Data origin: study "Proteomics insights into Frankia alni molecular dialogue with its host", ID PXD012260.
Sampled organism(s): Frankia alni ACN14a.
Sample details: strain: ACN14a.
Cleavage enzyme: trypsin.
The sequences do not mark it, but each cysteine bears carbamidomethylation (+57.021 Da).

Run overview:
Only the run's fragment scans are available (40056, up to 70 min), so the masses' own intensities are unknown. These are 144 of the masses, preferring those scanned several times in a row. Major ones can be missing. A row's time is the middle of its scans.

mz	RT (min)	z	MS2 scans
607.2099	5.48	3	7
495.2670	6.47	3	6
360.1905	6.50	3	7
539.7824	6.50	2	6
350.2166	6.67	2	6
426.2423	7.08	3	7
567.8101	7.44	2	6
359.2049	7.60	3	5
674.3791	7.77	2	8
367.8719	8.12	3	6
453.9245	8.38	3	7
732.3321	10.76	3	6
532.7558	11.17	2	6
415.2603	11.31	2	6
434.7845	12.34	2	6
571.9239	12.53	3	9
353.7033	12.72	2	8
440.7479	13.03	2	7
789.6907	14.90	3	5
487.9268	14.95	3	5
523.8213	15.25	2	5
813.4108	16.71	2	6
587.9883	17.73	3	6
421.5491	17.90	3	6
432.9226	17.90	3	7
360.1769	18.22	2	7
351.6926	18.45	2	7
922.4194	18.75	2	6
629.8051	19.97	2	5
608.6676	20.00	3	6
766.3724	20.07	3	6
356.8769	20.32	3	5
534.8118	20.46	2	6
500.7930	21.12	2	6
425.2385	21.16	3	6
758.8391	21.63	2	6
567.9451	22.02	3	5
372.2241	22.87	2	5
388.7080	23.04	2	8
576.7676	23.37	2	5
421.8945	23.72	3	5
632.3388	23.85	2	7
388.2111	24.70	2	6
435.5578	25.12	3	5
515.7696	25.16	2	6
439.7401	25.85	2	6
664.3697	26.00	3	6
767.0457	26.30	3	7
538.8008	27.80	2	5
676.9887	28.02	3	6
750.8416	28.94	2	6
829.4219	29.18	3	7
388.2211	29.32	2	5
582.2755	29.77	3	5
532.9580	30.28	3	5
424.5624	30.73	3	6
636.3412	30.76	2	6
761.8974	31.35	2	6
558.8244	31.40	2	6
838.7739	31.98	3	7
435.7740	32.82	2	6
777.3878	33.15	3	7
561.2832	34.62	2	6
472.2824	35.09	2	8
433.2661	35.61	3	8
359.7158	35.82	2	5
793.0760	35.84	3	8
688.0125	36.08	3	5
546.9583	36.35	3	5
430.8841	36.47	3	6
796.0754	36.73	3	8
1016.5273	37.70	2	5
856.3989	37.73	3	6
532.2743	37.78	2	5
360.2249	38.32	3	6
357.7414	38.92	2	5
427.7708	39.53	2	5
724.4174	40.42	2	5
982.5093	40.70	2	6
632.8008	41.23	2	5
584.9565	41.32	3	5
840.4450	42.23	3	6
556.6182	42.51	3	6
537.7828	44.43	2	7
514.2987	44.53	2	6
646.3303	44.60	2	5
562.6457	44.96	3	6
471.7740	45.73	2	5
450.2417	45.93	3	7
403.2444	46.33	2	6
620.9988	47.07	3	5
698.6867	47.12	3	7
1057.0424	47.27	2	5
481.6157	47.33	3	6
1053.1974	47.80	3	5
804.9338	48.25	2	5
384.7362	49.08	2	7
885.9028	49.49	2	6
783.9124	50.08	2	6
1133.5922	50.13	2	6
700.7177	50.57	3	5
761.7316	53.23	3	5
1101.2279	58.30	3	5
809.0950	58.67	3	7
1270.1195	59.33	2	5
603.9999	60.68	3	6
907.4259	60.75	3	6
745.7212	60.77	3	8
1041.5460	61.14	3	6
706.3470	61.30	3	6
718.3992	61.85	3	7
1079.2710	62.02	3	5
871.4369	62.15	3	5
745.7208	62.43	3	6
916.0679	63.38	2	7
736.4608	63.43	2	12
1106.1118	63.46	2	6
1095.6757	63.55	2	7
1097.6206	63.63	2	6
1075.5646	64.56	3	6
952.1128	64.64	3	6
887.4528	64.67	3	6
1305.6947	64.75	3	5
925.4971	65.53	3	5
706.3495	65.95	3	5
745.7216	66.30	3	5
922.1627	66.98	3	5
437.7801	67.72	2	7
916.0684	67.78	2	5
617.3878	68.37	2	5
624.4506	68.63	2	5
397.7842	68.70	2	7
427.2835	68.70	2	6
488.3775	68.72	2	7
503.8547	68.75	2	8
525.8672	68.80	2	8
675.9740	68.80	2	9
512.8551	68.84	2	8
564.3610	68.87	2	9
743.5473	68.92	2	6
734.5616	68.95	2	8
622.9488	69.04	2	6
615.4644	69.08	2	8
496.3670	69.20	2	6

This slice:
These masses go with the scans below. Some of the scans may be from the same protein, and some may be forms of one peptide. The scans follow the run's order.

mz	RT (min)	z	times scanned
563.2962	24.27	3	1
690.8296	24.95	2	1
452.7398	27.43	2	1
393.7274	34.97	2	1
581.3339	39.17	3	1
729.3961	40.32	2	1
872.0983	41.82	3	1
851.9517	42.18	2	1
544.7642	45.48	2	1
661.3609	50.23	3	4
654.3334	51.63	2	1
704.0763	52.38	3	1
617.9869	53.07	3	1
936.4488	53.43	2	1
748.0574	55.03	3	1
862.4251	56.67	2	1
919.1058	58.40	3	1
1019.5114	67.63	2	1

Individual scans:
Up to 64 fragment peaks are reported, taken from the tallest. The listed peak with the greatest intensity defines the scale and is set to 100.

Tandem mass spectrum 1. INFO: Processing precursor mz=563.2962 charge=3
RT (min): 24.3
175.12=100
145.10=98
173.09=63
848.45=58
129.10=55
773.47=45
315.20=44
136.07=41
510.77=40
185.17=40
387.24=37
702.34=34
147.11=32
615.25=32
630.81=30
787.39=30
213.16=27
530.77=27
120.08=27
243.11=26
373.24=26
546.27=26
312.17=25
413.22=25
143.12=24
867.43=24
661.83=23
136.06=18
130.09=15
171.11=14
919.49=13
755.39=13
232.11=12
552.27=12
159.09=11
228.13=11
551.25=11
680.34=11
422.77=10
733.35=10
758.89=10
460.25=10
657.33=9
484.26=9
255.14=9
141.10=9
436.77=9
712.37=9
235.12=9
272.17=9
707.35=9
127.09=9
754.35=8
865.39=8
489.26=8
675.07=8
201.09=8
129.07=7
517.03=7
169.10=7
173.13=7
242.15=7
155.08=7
First choice: LGIVRPHVAEPM(ox)QHS with an M+1 precursor (secure, 99%)
Protein: FHA domain-containing protein (FRAAL1166, Q0RRJ1)
Fragment annotation: a2 = 143.12 | b2 = 171.11 | y2 = 243.11 | b7 2+ = 387.24 | b8 2+ = 436.77 | y5-CH4SO = 551.25 | y5 = 615.25 | y12 2+ = 702.34 | y14-CH4SO 2+ = 755.39 | y13 2+ = 758.89 | b7 = 773.47 | y14 2+ = 787.39

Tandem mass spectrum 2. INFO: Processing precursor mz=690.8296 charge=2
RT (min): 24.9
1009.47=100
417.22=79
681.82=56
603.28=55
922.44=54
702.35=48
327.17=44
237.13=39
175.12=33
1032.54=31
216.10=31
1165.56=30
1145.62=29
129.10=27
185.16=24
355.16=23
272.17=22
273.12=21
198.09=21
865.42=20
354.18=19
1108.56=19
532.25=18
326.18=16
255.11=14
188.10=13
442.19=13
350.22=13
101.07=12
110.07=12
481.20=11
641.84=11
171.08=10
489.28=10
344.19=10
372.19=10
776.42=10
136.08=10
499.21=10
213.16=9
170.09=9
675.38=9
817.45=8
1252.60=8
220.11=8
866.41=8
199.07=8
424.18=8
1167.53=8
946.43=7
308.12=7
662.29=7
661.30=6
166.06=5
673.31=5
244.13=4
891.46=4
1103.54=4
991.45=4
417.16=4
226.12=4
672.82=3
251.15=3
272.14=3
First choice: QSGVSGYVADGANR (secure, 99%)
Protein: Oxidoreductase (FRAAL2257, Q0RNI2)
Fragment annotation: a1 = 101.07 | imm(Y) = 136.08 | y1 = 175.12 | a2 = 188.10 | b2-H2O = 198.09 | b2-NH3 = 199.07 | b2 = 216.10 | internal-SGV-H2O = 226.12 | internal-SGV = 244.13 | b3-H2O = 255.11 | y2-NH3 = 272.14 | b3 = 273.12 | internal-SGY = 308.12 | a4 = 344.19 | b4-H2O = 354.18 | b4-NH3 = 355.16 | b4 = 372.19 | y4 = 417.22 | b5-NH3 = 442.19 | b6-NH3 = 499.21 | y5 = 532.25 | y6 = 603.28 | parent-H2O 2+ = 681.82 | y7 = 702.35 | y8 = 865.42 | y9 = 922.44 | b10-H2O = 946.43 | y10-H2O = 991.45 | y10 = 1009.47 | y12 = 1165.56 | y13 = 1252.60
Further peaks fit a co-eluting peptide: IVEM(ox)DTSVSVQR (2+), giving b2 = 213.16 | y4 = 489.28 | y6 = 675.38 | y7 = 776.42 | y10 = 1167.53

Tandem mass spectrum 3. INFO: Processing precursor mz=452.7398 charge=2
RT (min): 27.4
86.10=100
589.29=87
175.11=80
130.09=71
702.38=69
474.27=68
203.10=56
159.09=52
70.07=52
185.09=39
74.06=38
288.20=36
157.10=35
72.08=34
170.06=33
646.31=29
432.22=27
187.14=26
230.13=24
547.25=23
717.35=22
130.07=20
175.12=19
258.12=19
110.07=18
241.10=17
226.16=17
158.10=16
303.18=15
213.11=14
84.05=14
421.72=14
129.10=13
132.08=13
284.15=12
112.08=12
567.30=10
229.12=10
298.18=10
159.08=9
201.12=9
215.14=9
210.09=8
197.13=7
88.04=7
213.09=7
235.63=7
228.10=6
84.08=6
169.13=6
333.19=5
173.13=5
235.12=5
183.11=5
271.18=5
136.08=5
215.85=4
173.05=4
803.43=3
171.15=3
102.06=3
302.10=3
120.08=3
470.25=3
First choice: TTLDGELR (secure, 99%)
Protein: 2-hydroxyhepta-2,4-diene-1,7-dioate isomerase (FRAAL5836, Q0RDK1)
Fragment annotation: a1 = 74.06 | imm(E-H2O) = 84.05 | imm(L/I) = 86.10 | imm(D) = 88.04 | imm(E) = 102.06 | a2 = 175.11 | y1 = 175.12 | b2-H2O = 185.09 | internal-TL-CO = 187.14 | internal-TL-H2O = 197.13 | internal-LD-CO = 201.12 | b2 = 203.10 | internal-TL = 215.14 | internal-LD = 229.12 | y2-NH3 = 271.18 | y2 = 288.20 | b3-H2O = 298.18 | y4 = 474.27 | y5 = 589.29 | y6 = 702.38 | y7 = 803.43
Further peaks fit a co-eluting peptide: WAVDEGAR (2+), giving b2 = 258.12 | y3 = 303.18 | y4 = 432.22 | y5 = 547.25 | y6 = 646.31 | y7 = 717.35

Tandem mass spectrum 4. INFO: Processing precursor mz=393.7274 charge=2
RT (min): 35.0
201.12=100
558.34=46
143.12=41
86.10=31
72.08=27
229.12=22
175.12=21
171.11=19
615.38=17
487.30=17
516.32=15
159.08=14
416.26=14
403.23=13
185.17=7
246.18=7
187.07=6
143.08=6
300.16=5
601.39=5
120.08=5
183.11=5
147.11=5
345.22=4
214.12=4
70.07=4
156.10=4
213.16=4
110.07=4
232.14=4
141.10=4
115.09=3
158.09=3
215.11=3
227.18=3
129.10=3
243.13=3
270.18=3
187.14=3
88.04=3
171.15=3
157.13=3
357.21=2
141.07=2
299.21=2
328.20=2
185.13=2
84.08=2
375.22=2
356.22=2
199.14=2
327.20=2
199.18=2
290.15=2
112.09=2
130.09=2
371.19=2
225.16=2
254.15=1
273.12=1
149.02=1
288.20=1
First choice: DIAAAIGR (secure, 99%)
Protein: Oxidoreductase (FRAAL2257, Q0RNI2)
Fragment annotation: imm(L/I) = 86.10 | a1 = 88.04 | imm(R-NH3) = 112.09 | internal-AA-CO = 115.09 | internal-AA = 143.08 | internal-IA-CO = 157.13 | y1-NH3 = 158.09 | y1 = 175.12 | internal-IA = 185.13 | a2 = 201.12 | internal-AAA = 214.12 | y2-NH3 = 215.11 | b2 = 229.12 | y2 = 232.14 | b3 = 300.16 | internal-IAAA = 327.20 | y3-NH3 = 328.20 | y3 = 345.22 | b4 = 371.19 | y4 = 416.26 | y5 = 487.30 | y6 = 558.34
Further peaks fit a co-eluting peptide: AVVLLDR (2+), giving b2 = 171.11 | b3 = 270.18 | y2 = 290.15 | y3 = 403.23 | y4 = 516.32 | y5 = 615.38

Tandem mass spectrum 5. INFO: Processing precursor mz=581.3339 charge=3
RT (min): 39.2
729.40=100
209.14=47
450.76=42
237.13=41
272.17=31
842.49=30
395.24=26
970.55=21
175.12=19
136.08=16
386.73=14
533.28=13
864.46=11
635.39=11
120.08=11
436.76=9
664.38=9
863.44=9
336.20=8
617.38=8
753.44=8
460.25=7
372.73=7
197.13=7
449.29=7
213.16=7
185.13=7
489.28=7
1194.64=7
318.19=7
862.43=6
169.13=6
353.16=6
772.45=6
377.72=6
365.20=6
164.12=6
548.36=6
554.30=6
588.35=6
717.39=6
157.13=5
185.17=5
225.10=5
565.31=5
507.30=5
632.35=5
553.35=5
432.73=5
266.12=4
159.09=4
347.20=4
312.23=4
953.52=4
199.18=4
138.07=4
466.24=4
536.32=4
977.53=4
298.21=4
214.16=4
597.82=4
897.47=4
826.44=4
First choice: HVVLVSHQLPVWTAR (secure, 99%)
Protein: Probable phosphoglycerate mutase (Phosphoglyceromutase) (PGAM) (FRAAL0998, Q0RS02)
Fragment annotation: imm(W) = 159.09 | internal-PV-CO = 169.13 | y1 = 175.12 | internal-VL-CO = 185.17 | internal-PV = 197.13 | a2 = 209.14 | internal-VL = 213.16 | internal-SH = 225.10 | b2 = 237.13 | internal-HQ = 266.12 | internal-VVL = 312.23 | b3 = 336.20 | y3 = 347.20 | internal-SHQ = 353.16 | y6 2+ = 365.20 | b7-H2O 2+ = 377.72 | b7 2+ = 386.73 | b4 = 449.29 | b8 2+ = 450.76 | internal-SHQL = 466.24 | b9 2+ = 507.30 | y4 = 533.28 | b5 = 548.36 | y9 2+ = 554.30 | y10 2+ = 597.82 | b6-H2O = 617.38 | y5 = 632.35 | b6 = 635.39 | y6 = 729.40 | y13 2+ = 753.44 | b7 = 772.45 | y7 = 842.49 | y8-NH3 = 953.52 | y8 = 970.55 | y10 = 1194.64

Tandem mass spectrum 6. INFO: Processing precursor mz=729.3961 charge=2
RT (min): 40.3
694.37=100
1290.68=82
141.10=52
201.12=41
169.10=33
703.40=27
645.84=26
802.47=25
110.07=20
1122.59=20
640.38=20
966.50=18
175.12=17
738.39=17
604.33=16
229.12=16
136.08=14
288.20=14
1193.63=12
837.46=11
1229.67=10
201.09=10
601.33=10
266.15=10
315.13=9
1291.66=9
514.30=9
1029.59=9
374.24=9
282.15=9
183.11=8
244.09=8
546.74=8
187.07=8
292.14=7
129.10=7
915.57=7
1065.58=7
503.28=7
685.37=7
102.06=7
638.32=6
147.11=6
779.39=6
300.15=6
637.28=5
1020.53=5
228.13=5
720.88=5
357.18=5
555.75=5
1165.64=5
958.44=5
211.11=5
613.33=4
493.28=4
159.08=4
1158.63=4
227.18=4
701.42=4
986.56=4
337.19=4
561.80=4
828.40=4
First choice: EVAENLVVTEGAVK (secure, 99%)
Protein: FHA domain-containing protein (FRAAL1166, Q0RRJ1)
Fragment annotation: a1 = 102.06 | y1-H2O = 129.10 | y1 = 147.11 | a2 = 201.12 | b2-H2O = 211.11 | internal-GAV = 228.13 | b2 = 229.12 | b3-H2O = 282.15 | b3 = 300.15 | internal-AEN = 315.13 | internal-ENL = 357.18 | y4 = 374.24 | y5 = 503.28 | y6 = 604.33 | b6-H2O = 638.32 | y7 = 703.40 | parent-NH3 2+ = 720.88 | y8 = 802.47 | y10 = 1029.59 | y11 = 1158.63 | y12 = 1229.67

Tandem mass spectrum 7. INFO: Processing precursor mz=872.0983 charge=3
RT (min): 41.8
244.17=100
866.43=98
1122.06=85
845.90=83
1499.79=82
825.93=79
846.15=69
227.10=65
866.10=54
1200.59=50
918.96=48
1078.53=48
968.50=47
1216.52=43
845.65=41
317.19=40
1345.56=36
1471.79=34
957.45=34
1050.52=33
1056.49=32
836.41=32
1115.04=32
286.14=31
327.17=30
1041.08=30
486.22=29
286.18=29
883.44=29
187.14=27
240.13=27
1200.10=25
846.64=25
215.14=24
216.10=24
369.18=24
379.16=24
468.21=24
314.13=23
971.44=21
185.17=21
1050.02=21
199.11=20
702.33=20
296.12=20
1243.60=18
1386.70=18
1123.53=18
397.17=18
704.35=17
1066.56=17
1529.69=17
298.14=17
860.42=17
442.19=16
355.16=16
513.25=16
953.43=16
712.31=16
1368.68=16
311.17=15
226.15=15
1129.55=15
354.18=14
First choice: QSGVSGYVADGANRWPSVHTLDAAR (probable, 90%)
Protein: Oxidoreductase (FRAAL2257, Q0RNI2)
Fragment annotation: b2 = 216.10 | internal-VAD = 286.14 | y3 = 317.19 | b4-H2O = 354.18 | b4-NH3 = 355.16 | b5-NH3 = 442.19 | y15 2+ = 825.93 | parent-H2O 3+ = 866.10 | parent-NH3 3+ = 866.43 | y16 2+ = 883.44 | y17 2+ = 918.96 | y18 2+ = 968.50 | y19 2+ = 1050.02 | y19 2+ iso1 = 1050.52 | y10 = 1066.56 | y20 2+ = 1078.53 | y21 2+ = 1122.06 | y23 2+ = 1200.10 | y23 2+ iso1 = 1200.59 | y24 2+ = 1243.60

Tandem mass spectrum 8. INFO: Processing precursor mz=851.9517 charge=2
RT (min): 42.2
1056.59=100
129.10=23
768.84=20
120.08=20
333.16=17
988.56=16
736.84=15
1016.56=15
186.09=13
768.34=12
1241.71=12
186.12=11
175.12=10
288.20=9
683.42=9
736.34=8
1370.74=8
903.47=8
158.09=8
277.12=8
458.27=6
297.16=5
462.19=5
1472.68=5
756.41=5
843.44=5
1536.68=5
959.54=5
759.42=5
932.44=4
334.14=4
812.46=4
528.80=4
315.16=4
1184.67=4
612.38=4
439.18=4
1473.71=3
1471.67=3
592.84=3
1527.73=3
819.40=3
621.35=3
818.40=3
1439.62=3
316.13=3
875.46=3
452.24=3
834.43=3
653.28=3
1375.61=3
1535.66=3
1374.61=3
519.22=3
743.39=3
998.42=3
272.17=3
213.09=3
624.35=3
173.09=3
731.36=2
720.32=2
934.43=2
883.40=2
First choice: NAFEGKPFEAGPAVLR (secure, 99%)
Protein: Probable phosphoglycerate mutase (Phosphoglyceromutase) (PGAM) (FRAAL0998, Q0RS02)
Fragment annotation: imm(F) = 120.08 | a2 = 158.09 | y1 = 175.12 | b2 = 186.09 | internal-GK = 186.12 | internal-FE = 277.12 | y2 = 288.20 | internal-AGPA = 297.16 | internal-EGK = 315.16 | b3-NH3 = 316.13 | b3 = 333.16 | b4 = 462.19 | b5 = 519.22 | y10 2+ = 528.80 | y11 2+ = 592.84 | y6 = 612.38 | y12 2+ = 621.35 | y7 = 683.42 | y14 2+ = 759.42 | y8 = 812.46 | parent-NH3 2+ = 843.44 | y9 = 959.54 | y10 = 1056.59 | y11 = 1184.67 | y12 = 1241.71 | y13 = 1370.74
Further peaks fit a co-eluting peptide: RKGGEVEFIPPDEVDYM(ox)DVSPR (3+), giving y2 = 272.17 | y4 = 458.27 | y7 = 883.40 | b8 = 903.47 | y8 = 998.42 | b9 = 1016.56 | y13 = 1535.66

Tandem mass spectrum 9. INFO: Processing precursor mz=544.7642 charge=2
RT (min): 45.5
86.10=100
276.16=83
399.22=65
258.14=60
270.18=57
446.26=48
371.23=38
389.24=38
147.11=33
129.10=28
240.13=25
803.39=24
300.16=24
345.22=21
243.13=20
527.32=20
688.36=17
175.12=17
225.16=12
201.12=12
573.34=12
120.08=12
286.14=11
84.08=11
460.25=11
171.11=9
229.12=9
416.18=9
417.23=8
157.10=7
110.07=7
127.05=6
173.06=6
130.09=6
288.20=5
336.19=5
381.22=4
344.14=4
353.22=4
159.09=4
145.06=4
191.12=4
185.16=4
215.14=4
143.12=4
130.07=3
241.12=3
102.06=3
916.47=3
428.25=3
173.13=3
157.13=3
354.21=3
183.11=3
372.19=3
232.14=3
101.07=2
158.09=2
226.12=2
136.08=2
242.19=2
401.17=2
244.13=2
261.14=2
First choice: GDLDDLDGLR (secure, 99%)
Protein: Oxidoreductase (FRAAL2257, Q0RNI2)
Fragment annotation: imm(L/I) = 86.10 | a2 = 145.06 | y1-NH3 = 158.09 | b2 = 173.06 | y1 = 175.12 | a3 = 258.14 | b3 = 286.14 | y2 = 288.20 | internal-DLD = 344.14 | y3 = 345.22 | internal-LDGL = 399.22 | b4 = 401.17 | y4 = 460.25 | y5 = 573.34 | y6 = 688.36 | y7 = 803.39 | y8 = 916.47

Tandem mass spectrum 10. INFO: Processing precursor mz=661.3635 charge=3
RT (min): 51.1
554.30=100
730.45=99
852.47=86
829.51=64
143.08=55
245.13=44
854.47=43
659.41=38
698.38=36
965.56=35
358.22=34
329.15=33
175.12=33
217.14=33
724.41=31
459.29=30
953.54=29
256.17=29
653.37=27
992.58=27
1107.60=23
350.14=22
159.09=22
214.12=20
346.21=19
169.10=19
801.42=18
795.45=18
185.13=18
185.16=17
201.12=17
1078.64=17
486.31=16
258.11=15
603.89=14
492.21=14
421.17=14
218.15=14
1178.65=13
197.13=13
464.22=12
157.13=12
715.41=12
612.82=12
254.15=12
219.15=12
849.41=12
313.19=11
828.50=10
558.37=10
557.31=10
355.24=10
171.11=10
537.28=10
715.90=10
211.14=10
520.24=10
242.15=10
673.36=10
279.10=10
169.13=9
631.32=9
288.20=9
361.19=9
First choice: no reliable match
Part of the spectrum fits: AAADYVATVLQAK (2+), giving b2 = 143.08 | b3 = 214.12 | y2 = 218.15 | b4 = 329.15 | y3 = 346.21 | y4 = 459.29 | b5 = 492.21 | y6 = 659.41 | y7 = 730.45 | y8 = 829.51 | y9 = 992.58 | y10 = 1107.60

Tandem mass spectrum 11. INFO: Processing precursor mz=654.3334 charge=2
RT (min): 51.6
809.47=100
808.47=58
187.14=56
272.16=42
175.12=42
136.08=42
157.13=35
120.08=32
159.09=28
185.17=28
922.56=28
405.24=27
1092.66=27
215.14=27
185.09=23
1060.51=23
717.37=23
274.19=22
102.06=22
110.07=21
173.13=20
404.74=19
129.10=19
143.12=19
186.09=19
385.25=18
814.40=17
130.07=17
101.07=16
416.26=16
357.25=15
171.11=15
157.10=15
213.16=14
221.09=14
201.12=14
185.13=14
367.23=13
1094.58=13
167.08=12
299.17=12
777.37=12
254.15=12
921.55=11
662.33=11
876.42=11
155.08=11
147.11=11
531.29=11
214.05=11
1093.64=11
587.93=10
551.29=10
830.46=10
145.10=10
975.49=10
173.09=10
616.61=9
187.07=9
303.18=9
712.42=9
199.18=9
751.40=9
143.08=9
First choice: no peptide assigned

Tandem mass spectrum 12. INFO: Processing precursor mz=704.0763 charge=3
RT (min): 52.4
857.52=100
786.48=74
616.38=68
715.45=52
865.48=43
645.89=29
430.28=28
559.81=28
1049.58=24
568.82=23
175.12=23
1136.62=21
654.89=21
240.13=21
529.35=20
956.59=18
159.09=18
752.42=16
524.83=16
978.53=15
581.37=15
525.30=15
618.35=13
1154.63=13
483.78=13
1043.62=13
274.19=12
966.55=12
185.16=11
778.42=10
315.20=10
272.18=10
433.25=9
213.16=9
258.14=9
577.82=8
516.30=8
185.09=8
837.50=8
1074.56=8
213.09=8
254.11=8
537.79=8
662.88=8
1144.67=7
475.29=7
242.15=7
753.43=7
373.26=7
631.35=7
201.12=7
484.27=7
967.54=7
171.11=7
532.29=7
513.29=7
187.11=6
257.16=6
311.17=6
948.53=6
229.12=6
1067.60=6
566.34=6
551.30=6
First choice: WLGRPAAITTSVAAVSVGVVR (secure, 99%)
Protein: Ribonuclease PH (rph, Q0RQL5)
Fragment annotation: imm(W) = 159.09 | internal-LG = 171.11 | y1 = 175.12 | internal-SV = 187.11 | internal-PAA = 240.13 | internal-VAA = 242.15 | y2-NH3 = 257.16 | a2 = 272.18 | y2 = 274.19 | y3 = 373.26 | y4 = 430.28 | b8 2+ = 433.25 | b9 2+ = 483.78 | b4 = 513.29 | b10-H2O 2+ = 525.30 | y5 = 529.35 | b11-H2O 2+ = 568.82 | b11 2+ = 577.82 | y6 = 616.38 | b12-H2O 2+ = 618.35 | b13 2+ = 662.88 | y7 = 715.45 | b7 = 752.42 | y8 = 786.48 | y9 = 857.52 | b9-H2O = 948.53 | y10 = 956.59 | b9 = 966.55 | y11 = 1043.62 | b10 = 1067.60 | b11-H2O = 1136.62 | y12 = 1144.67 | b11 = 1154.63
Further peaks fit a co-eluting peptide: ASVVALSFVAQSAR (2+), giving b3 = 258.14 | y5 = 532.29 | y6 = 631.35 | y7 = 778.42 | y9 = 978.53 | y10 = 1049.58

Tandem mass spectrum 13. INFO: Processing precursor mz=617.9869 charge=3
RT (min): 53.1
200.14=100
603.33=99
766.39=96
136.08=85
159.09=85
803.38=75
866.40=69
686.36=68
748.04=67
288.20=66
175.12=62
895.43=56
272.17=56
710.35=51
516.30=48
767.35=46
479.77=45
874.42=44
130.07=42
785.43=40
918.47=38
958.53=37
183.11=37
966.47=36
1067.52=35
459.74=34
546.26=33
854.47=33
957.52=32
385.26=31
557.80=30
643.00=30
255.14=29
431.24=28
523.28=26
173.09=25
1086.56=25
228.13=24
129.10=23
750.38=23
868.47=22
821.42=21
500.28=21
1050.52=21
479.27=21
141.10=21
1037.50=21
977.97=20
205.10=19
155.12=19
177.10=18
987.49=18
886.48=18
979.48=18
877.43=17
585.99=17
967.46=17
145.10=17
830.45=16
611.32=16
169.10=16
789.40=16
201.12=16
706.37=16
First choice: KGSGLGWVTAEYSMLPR (secure, 99%)
Protein: Ribonuclease PH (rph, Q0RQL5)
Fragment annotation: imm(Y) = 136.08 | internal-TA-CO = 145.10 | imm(W) = 159.09 | b2-NH3 = 169.10 | internal-TA = 173.09 | y1 = 175.12 | internal-VT-H2O = 183.11 | internal-VT = 201.12 | internal-GLG = 228.13 | b3-H2O = 255.14 | y2 = 272.17 | y3 = 385.26 | b6 = 500.28 | y4 = 516.30 | y5 = 603.33 | b7 = 686.36 | y6 = 766.39 | b8 = 785.43 | b9-H2O = 868.47 | y7-H2O = 877.43 | b9 = 886.48 | y7 = 895.43 | b10 = 957.52 | b10 iso1 = 958.53 | y8 = 966.47 | y9 = 1067.52 | b11 = 1086.56

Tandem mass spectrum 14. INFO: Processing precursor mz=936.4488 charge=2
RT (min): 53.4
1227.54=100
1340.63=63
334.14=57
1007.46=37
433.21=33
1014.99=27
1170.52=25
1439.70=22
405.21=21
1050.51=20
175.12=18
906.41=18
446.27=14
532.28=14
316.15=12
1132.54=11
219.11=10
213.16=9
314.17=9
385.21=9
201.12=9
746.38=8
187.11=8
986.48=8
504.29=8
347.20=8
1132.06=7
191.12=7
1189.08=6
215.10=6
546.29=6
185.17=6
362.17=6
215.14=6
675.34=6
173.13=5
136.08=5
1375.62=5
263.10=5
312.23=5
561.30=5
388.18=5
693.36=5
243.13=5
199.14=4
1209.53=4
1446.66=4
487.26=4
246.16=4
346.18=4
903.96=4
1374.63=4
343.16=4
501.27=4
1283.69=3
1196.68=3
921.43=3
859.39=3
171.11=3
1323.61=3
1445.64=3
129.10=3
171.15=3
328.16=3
First choice: AFDVVLGYTCANDVTAR (secure, 99%)
Protein: 2-hydroxyhepta-2,4-diene-1,7-dioate isomerase (FRAAL5836, Q0RDK1)
Fragment annotation: imm(Y) = 136.08 | internal-LG = 171.11 | internal-VV-CO = 171.15 | internal-VT-CO = 173.13 | y1 = 175.12 | internal-VL-CO = 185.17 | internal-DV-CO = 187.11 | a2 = 191.12 | internal-VV = 199.14 | internal-VT = 201.12 | internal-VL = 213.16 | internal-DV = 215.10 | b2 = 219.11 | y2 = 246.16 | internal-FD = 263.10 | internal-VVL = 312.23 | internal-DVV = 314.17 | internal-DVT = 316.15 | b3 = 334.14 | y3 = 347.20 | internal-FDV = 362.17 | a4 = 405.21 | b4 = 433.21 | y4 = 446.27 | b5 = 532.28 | y5 = 561.30 | y6 = 675.34 | y7 = 746.38 | y8 = 906.41 | y9 = 1007.46 | y10 = 1170.52 | y11-H2O = 1209.53 | y11 = 1227.54 | y12 = 1340.63 | y13 = 1439.70

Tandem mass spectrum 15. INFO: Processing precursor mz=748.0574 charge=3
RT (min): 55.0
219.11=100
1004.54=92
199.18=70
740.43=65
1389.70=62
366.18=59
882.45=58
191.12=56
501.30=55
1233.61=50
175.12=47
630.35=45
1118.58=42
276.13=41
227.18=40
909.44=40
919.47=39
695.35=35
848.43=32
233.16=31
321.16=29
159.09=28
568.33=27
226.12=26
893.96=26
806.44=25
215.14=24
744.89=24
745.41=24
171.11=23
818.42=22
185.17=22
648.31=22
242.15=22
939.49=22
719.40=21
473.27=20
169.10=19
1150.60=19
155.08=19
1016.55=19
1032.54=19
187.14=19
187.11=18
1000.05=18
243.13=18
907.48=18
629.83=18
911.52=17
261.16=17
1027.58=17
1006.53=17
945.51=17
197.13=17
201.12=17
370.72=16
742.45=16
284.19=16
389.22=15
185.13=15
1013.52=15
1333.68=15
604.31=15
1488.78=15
First choice: FAFLGAFVGVDNPTSSEVTRK (secure, 99%)
Protein: Oxidoreductase (FRAAL2257, Q0RNI2)
Fragment annotation: a2 = 191.12 | b2 = 219.11 | internal-LGA = 242.15 | internal-GAF = 276.13 | b3 = 366.18 | internal-AFLG = 389.22 | y13 2+ = 695.35 | y6 = 719.40 | y14 2+ = 744.89 | y7 = 806.44 | y15 2+ = 818.42 | y17 2+ = 882.45 | y8 = 907.48 | y9 = 1004.54 | y10 = 1118.58 | y11 = 1233.61 | y13 = 1389.70 | y14 = 1488.78

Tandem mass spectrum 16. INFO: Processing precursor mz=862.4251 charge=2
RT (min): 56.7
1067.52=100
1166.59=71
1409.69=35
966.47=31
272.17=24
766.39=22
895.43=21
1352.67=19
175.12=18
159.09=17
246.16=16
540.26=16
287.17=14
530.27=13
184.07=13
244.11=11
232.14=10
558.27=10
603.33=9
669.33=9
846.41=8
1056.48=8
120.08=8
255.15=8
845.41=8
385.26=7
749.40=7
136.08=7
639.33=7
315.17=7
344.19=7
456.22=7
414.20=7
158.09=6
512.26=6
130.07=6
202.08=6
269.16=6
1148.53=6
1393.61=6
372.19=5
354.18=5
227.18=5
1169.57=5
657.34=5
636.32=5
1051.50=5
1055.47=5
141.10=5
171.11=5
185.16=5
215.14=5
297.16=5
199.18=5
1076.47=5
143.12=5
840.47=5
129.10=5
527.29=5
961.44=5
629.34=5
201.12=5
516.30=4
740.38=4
Against scan 13, the neutral mass is about 128.10 Da lighter. The peaks in common include scan 13's y2, y3, y4, y5, y6, y7, y8 and y9. Moved by the same mass: that scan's b6 to 372.19 (b5 here), b7 to 558.27 (b6 here), b8 to 657.34 (b7 here).
First choice: GSGLGWVTAEYSMLPR (secure, 99%)
Protein: Ribonuclease PH (rph, Q0RQL5)
Fragment annotation: imm(Y) = 136.08 | internal-GL-CO = 143.12 | y1-NH3 = 158.09 | imm(W) = 159.09 | internal-GL = 171.11 | y1 = 175.12 | b3-H2O = 184.07 | internal-VT = 201.12 | b3 = 202.08 | internal-GW = 244.11 | y2-NH3 = 255.15 | y2 = 272.17 | a4 = 287.17 | b4-H2O = 297.16 | b4 = 315.17 | a5 = 344.19 | b5-H2O = 354.18 | b5 = 372.19 | y3 = 385.26 | y4 = 516.30 | a6 = 530.27 | b6-H2O = 540.26 | b6 = 558.27 | y5 = 603.33 | a7 = 629.34 | b7-H2O = 639.33 | b7 = 657.34 | b8-H2O = 740.38 | y6 = 766.39 | y7 = 895.43 | y8 = 966.47 | y9 = 1067.52 | y10 = 1166.59 | y11 = 1352.67 | y12 = 1409.69

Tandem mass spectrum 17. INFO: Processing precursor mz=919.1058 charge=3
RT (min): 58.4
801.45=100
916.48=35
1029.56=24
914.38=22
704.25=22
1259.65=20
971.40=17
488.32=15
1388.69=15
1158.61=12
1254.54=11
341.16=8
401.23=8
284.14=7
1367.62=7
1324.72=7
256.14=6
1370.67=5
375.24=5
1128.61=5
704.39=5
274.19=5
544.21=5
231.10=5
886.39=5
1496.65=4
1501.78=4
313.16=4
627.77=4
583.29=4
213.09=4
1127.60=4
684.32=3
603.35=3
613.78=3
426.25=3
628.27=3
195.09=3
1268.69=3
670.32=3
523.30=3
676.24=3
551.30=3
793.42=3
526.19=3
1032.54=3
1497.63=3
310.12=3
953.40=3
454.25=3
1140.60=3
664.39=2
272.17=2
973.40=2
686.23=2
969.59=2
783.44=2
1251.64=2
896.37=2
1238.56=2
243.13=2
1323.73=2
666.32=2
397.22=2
First choice: GHDSFCPIGPWIETELDPTDLSIR (secure, 99%)
Protein: 2-hydroxyhepta-2,4-diene-1,7-dioate isomerase (FRAAL5836, Q0RDK1)
Fragment annotation: b2 = 195.09 | internal-DP = 213.09 | internal-ET = 231.10 | internal-IE = 243.13 | internal-PW-CO = 256.14 | internal-PW = 284.14 | b3 = 310.12 | internal-GPW = 341.16 | y3 = 375.24 | internal-PWI = 397.22 | y7 2+ = 401.23 | internal-IGPW = 454.25 | y4 = 488.32 | b5 = 544.21 | internal-PIGPW = 551.30 | b11 2+ = 627.77 | b6-H2O = 686.23 | b6 = 704.25 | y6 = 704.39 | y7-H2O = 783.44 | y7 = 801.45 | a8 = 886.39 | b8-H2O = 896.37 | b8 = 914.38 | y8 = 916.48 | b9-H2O = 953.40 | b9 = 971.40 | y9 = 1029.56 | y10-H2O = 1140.60 | y10 = 1158.61 | b11 = 1254.54 | y11 = 1259.65 | b12 = 1367.62 | y12-H2O = 1370.67 | y12 = 1388.69 | y13 = 1501.78

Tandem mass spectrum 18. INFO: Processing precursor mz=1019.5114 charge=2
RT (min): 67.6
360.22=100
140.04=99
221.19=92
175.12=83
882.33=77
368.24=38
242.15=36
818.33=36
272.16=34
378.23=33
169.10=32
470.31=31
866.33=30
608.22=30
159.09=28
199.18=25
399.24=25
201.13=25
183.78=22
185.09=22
First choice: no peptide assigned

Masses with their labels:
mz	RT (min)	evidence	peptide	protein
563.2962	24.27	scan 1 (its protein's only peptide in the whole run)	LGIVRPHVAEPM(ox)QHS with an M+1 precursor	FHA domain-containing protein (Q0RRJ1) (rests on one peptide)
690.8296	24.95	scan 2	QSGVSGYVADGANR	Oxidoreductase (Q0RNI2)
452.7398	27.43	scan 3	TTLDGELR	2-hydroxyhepta-2,4-diene-1,7-dioate isomerase (Q0RDK1)
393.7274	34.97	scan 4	DIAAAIGR	Oxidoreductase (Q0RNI2)
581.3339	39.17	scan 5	HVVLVSHQLPVWTAR	Probable phosphoglycerate mutase (Phosphoglyceromutase) (PGAM) (Q0RS02)
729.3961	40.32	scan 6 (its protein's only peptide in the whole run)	EVAENLVVTEGAVK	FHA domain-containing protein (Q0RRJ1) (rests on one peptide)
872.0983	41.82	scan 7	QSGVSGYVADGANRWPSVHTLDAAR	Oxidoreductase (Q0RNI2)
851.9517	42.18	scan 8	NAFEGKPFEAGPAVLR	Probable phosphoglycerate mutase (Phosphoglyceromutase) (PGAM) (Q0RS02)
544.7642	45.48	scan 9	GDLDDLDGLR	Oxidoreductase (Q0RNI2)
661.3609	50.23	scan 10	unassigned	-
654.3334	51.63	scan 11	unassigned	-
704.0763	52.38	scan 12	WLGRPAAITTSVAAVSVGVVR	rph
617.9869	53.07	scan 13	KGSGLGWVTAEYSMLPR	rph
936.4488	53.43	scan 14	AFDVVLGYTCANDVTAR	2-hydroxyhepta-2,4-diene-1,7-dioate isomerase (Q0RDK1)
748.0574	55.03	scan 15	FAFLGAFVGVDNPTSSEVTRK	Oxidoreductase (Q0RNI2)
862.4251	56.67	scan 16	GSGLGWVTAEYSMLPR	rph
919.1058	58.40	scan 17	GHDSFCPIGPWIETELDPTDLSIR	2-hydroxyhepta-2,4-diene-1,7-dioate isomerase (Q0RDK1)
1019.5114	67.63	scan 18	unassigned	-

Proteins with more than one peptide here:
- Scans 1 and 6: 2 peptides of FHA domain-containing protein (FRAAL1166, Q0RRJ1). These scans cover residues 155-168 and 197-211 of its 211 residues.
- Scans 2, 4, 7, 9 and 15: 5 peptides of Oxidoreductase (FRAAL2257, Q0RNI2). These scans cover residues 60-69, 193-217, 244-251 and 269-289 of its 313 residues.
- Scans 3, 14 and 17: 3 peptides of 2-hydroxyhepta-2,4-diene-1,7-dioate isomerase (FRAAL5836, Q0RDK1). These scans cover residues 133-149 and 163-194 of its 259 residues.
- Scans 5 and 8: 2 peptides of Probable phosphoglycerate mutase (Phosphoglyceromutase) (PGAM) (FRAAL0998, Q0RS02). These scans cover residues 102-117 and 159-173 of its 226 residues.
- Scans 12, 13 and 16: 3 peptides of Ribonuclease PH (rph, Q0RQL5). These scans cover residues 10-26 and 101-121 of its 204 residues.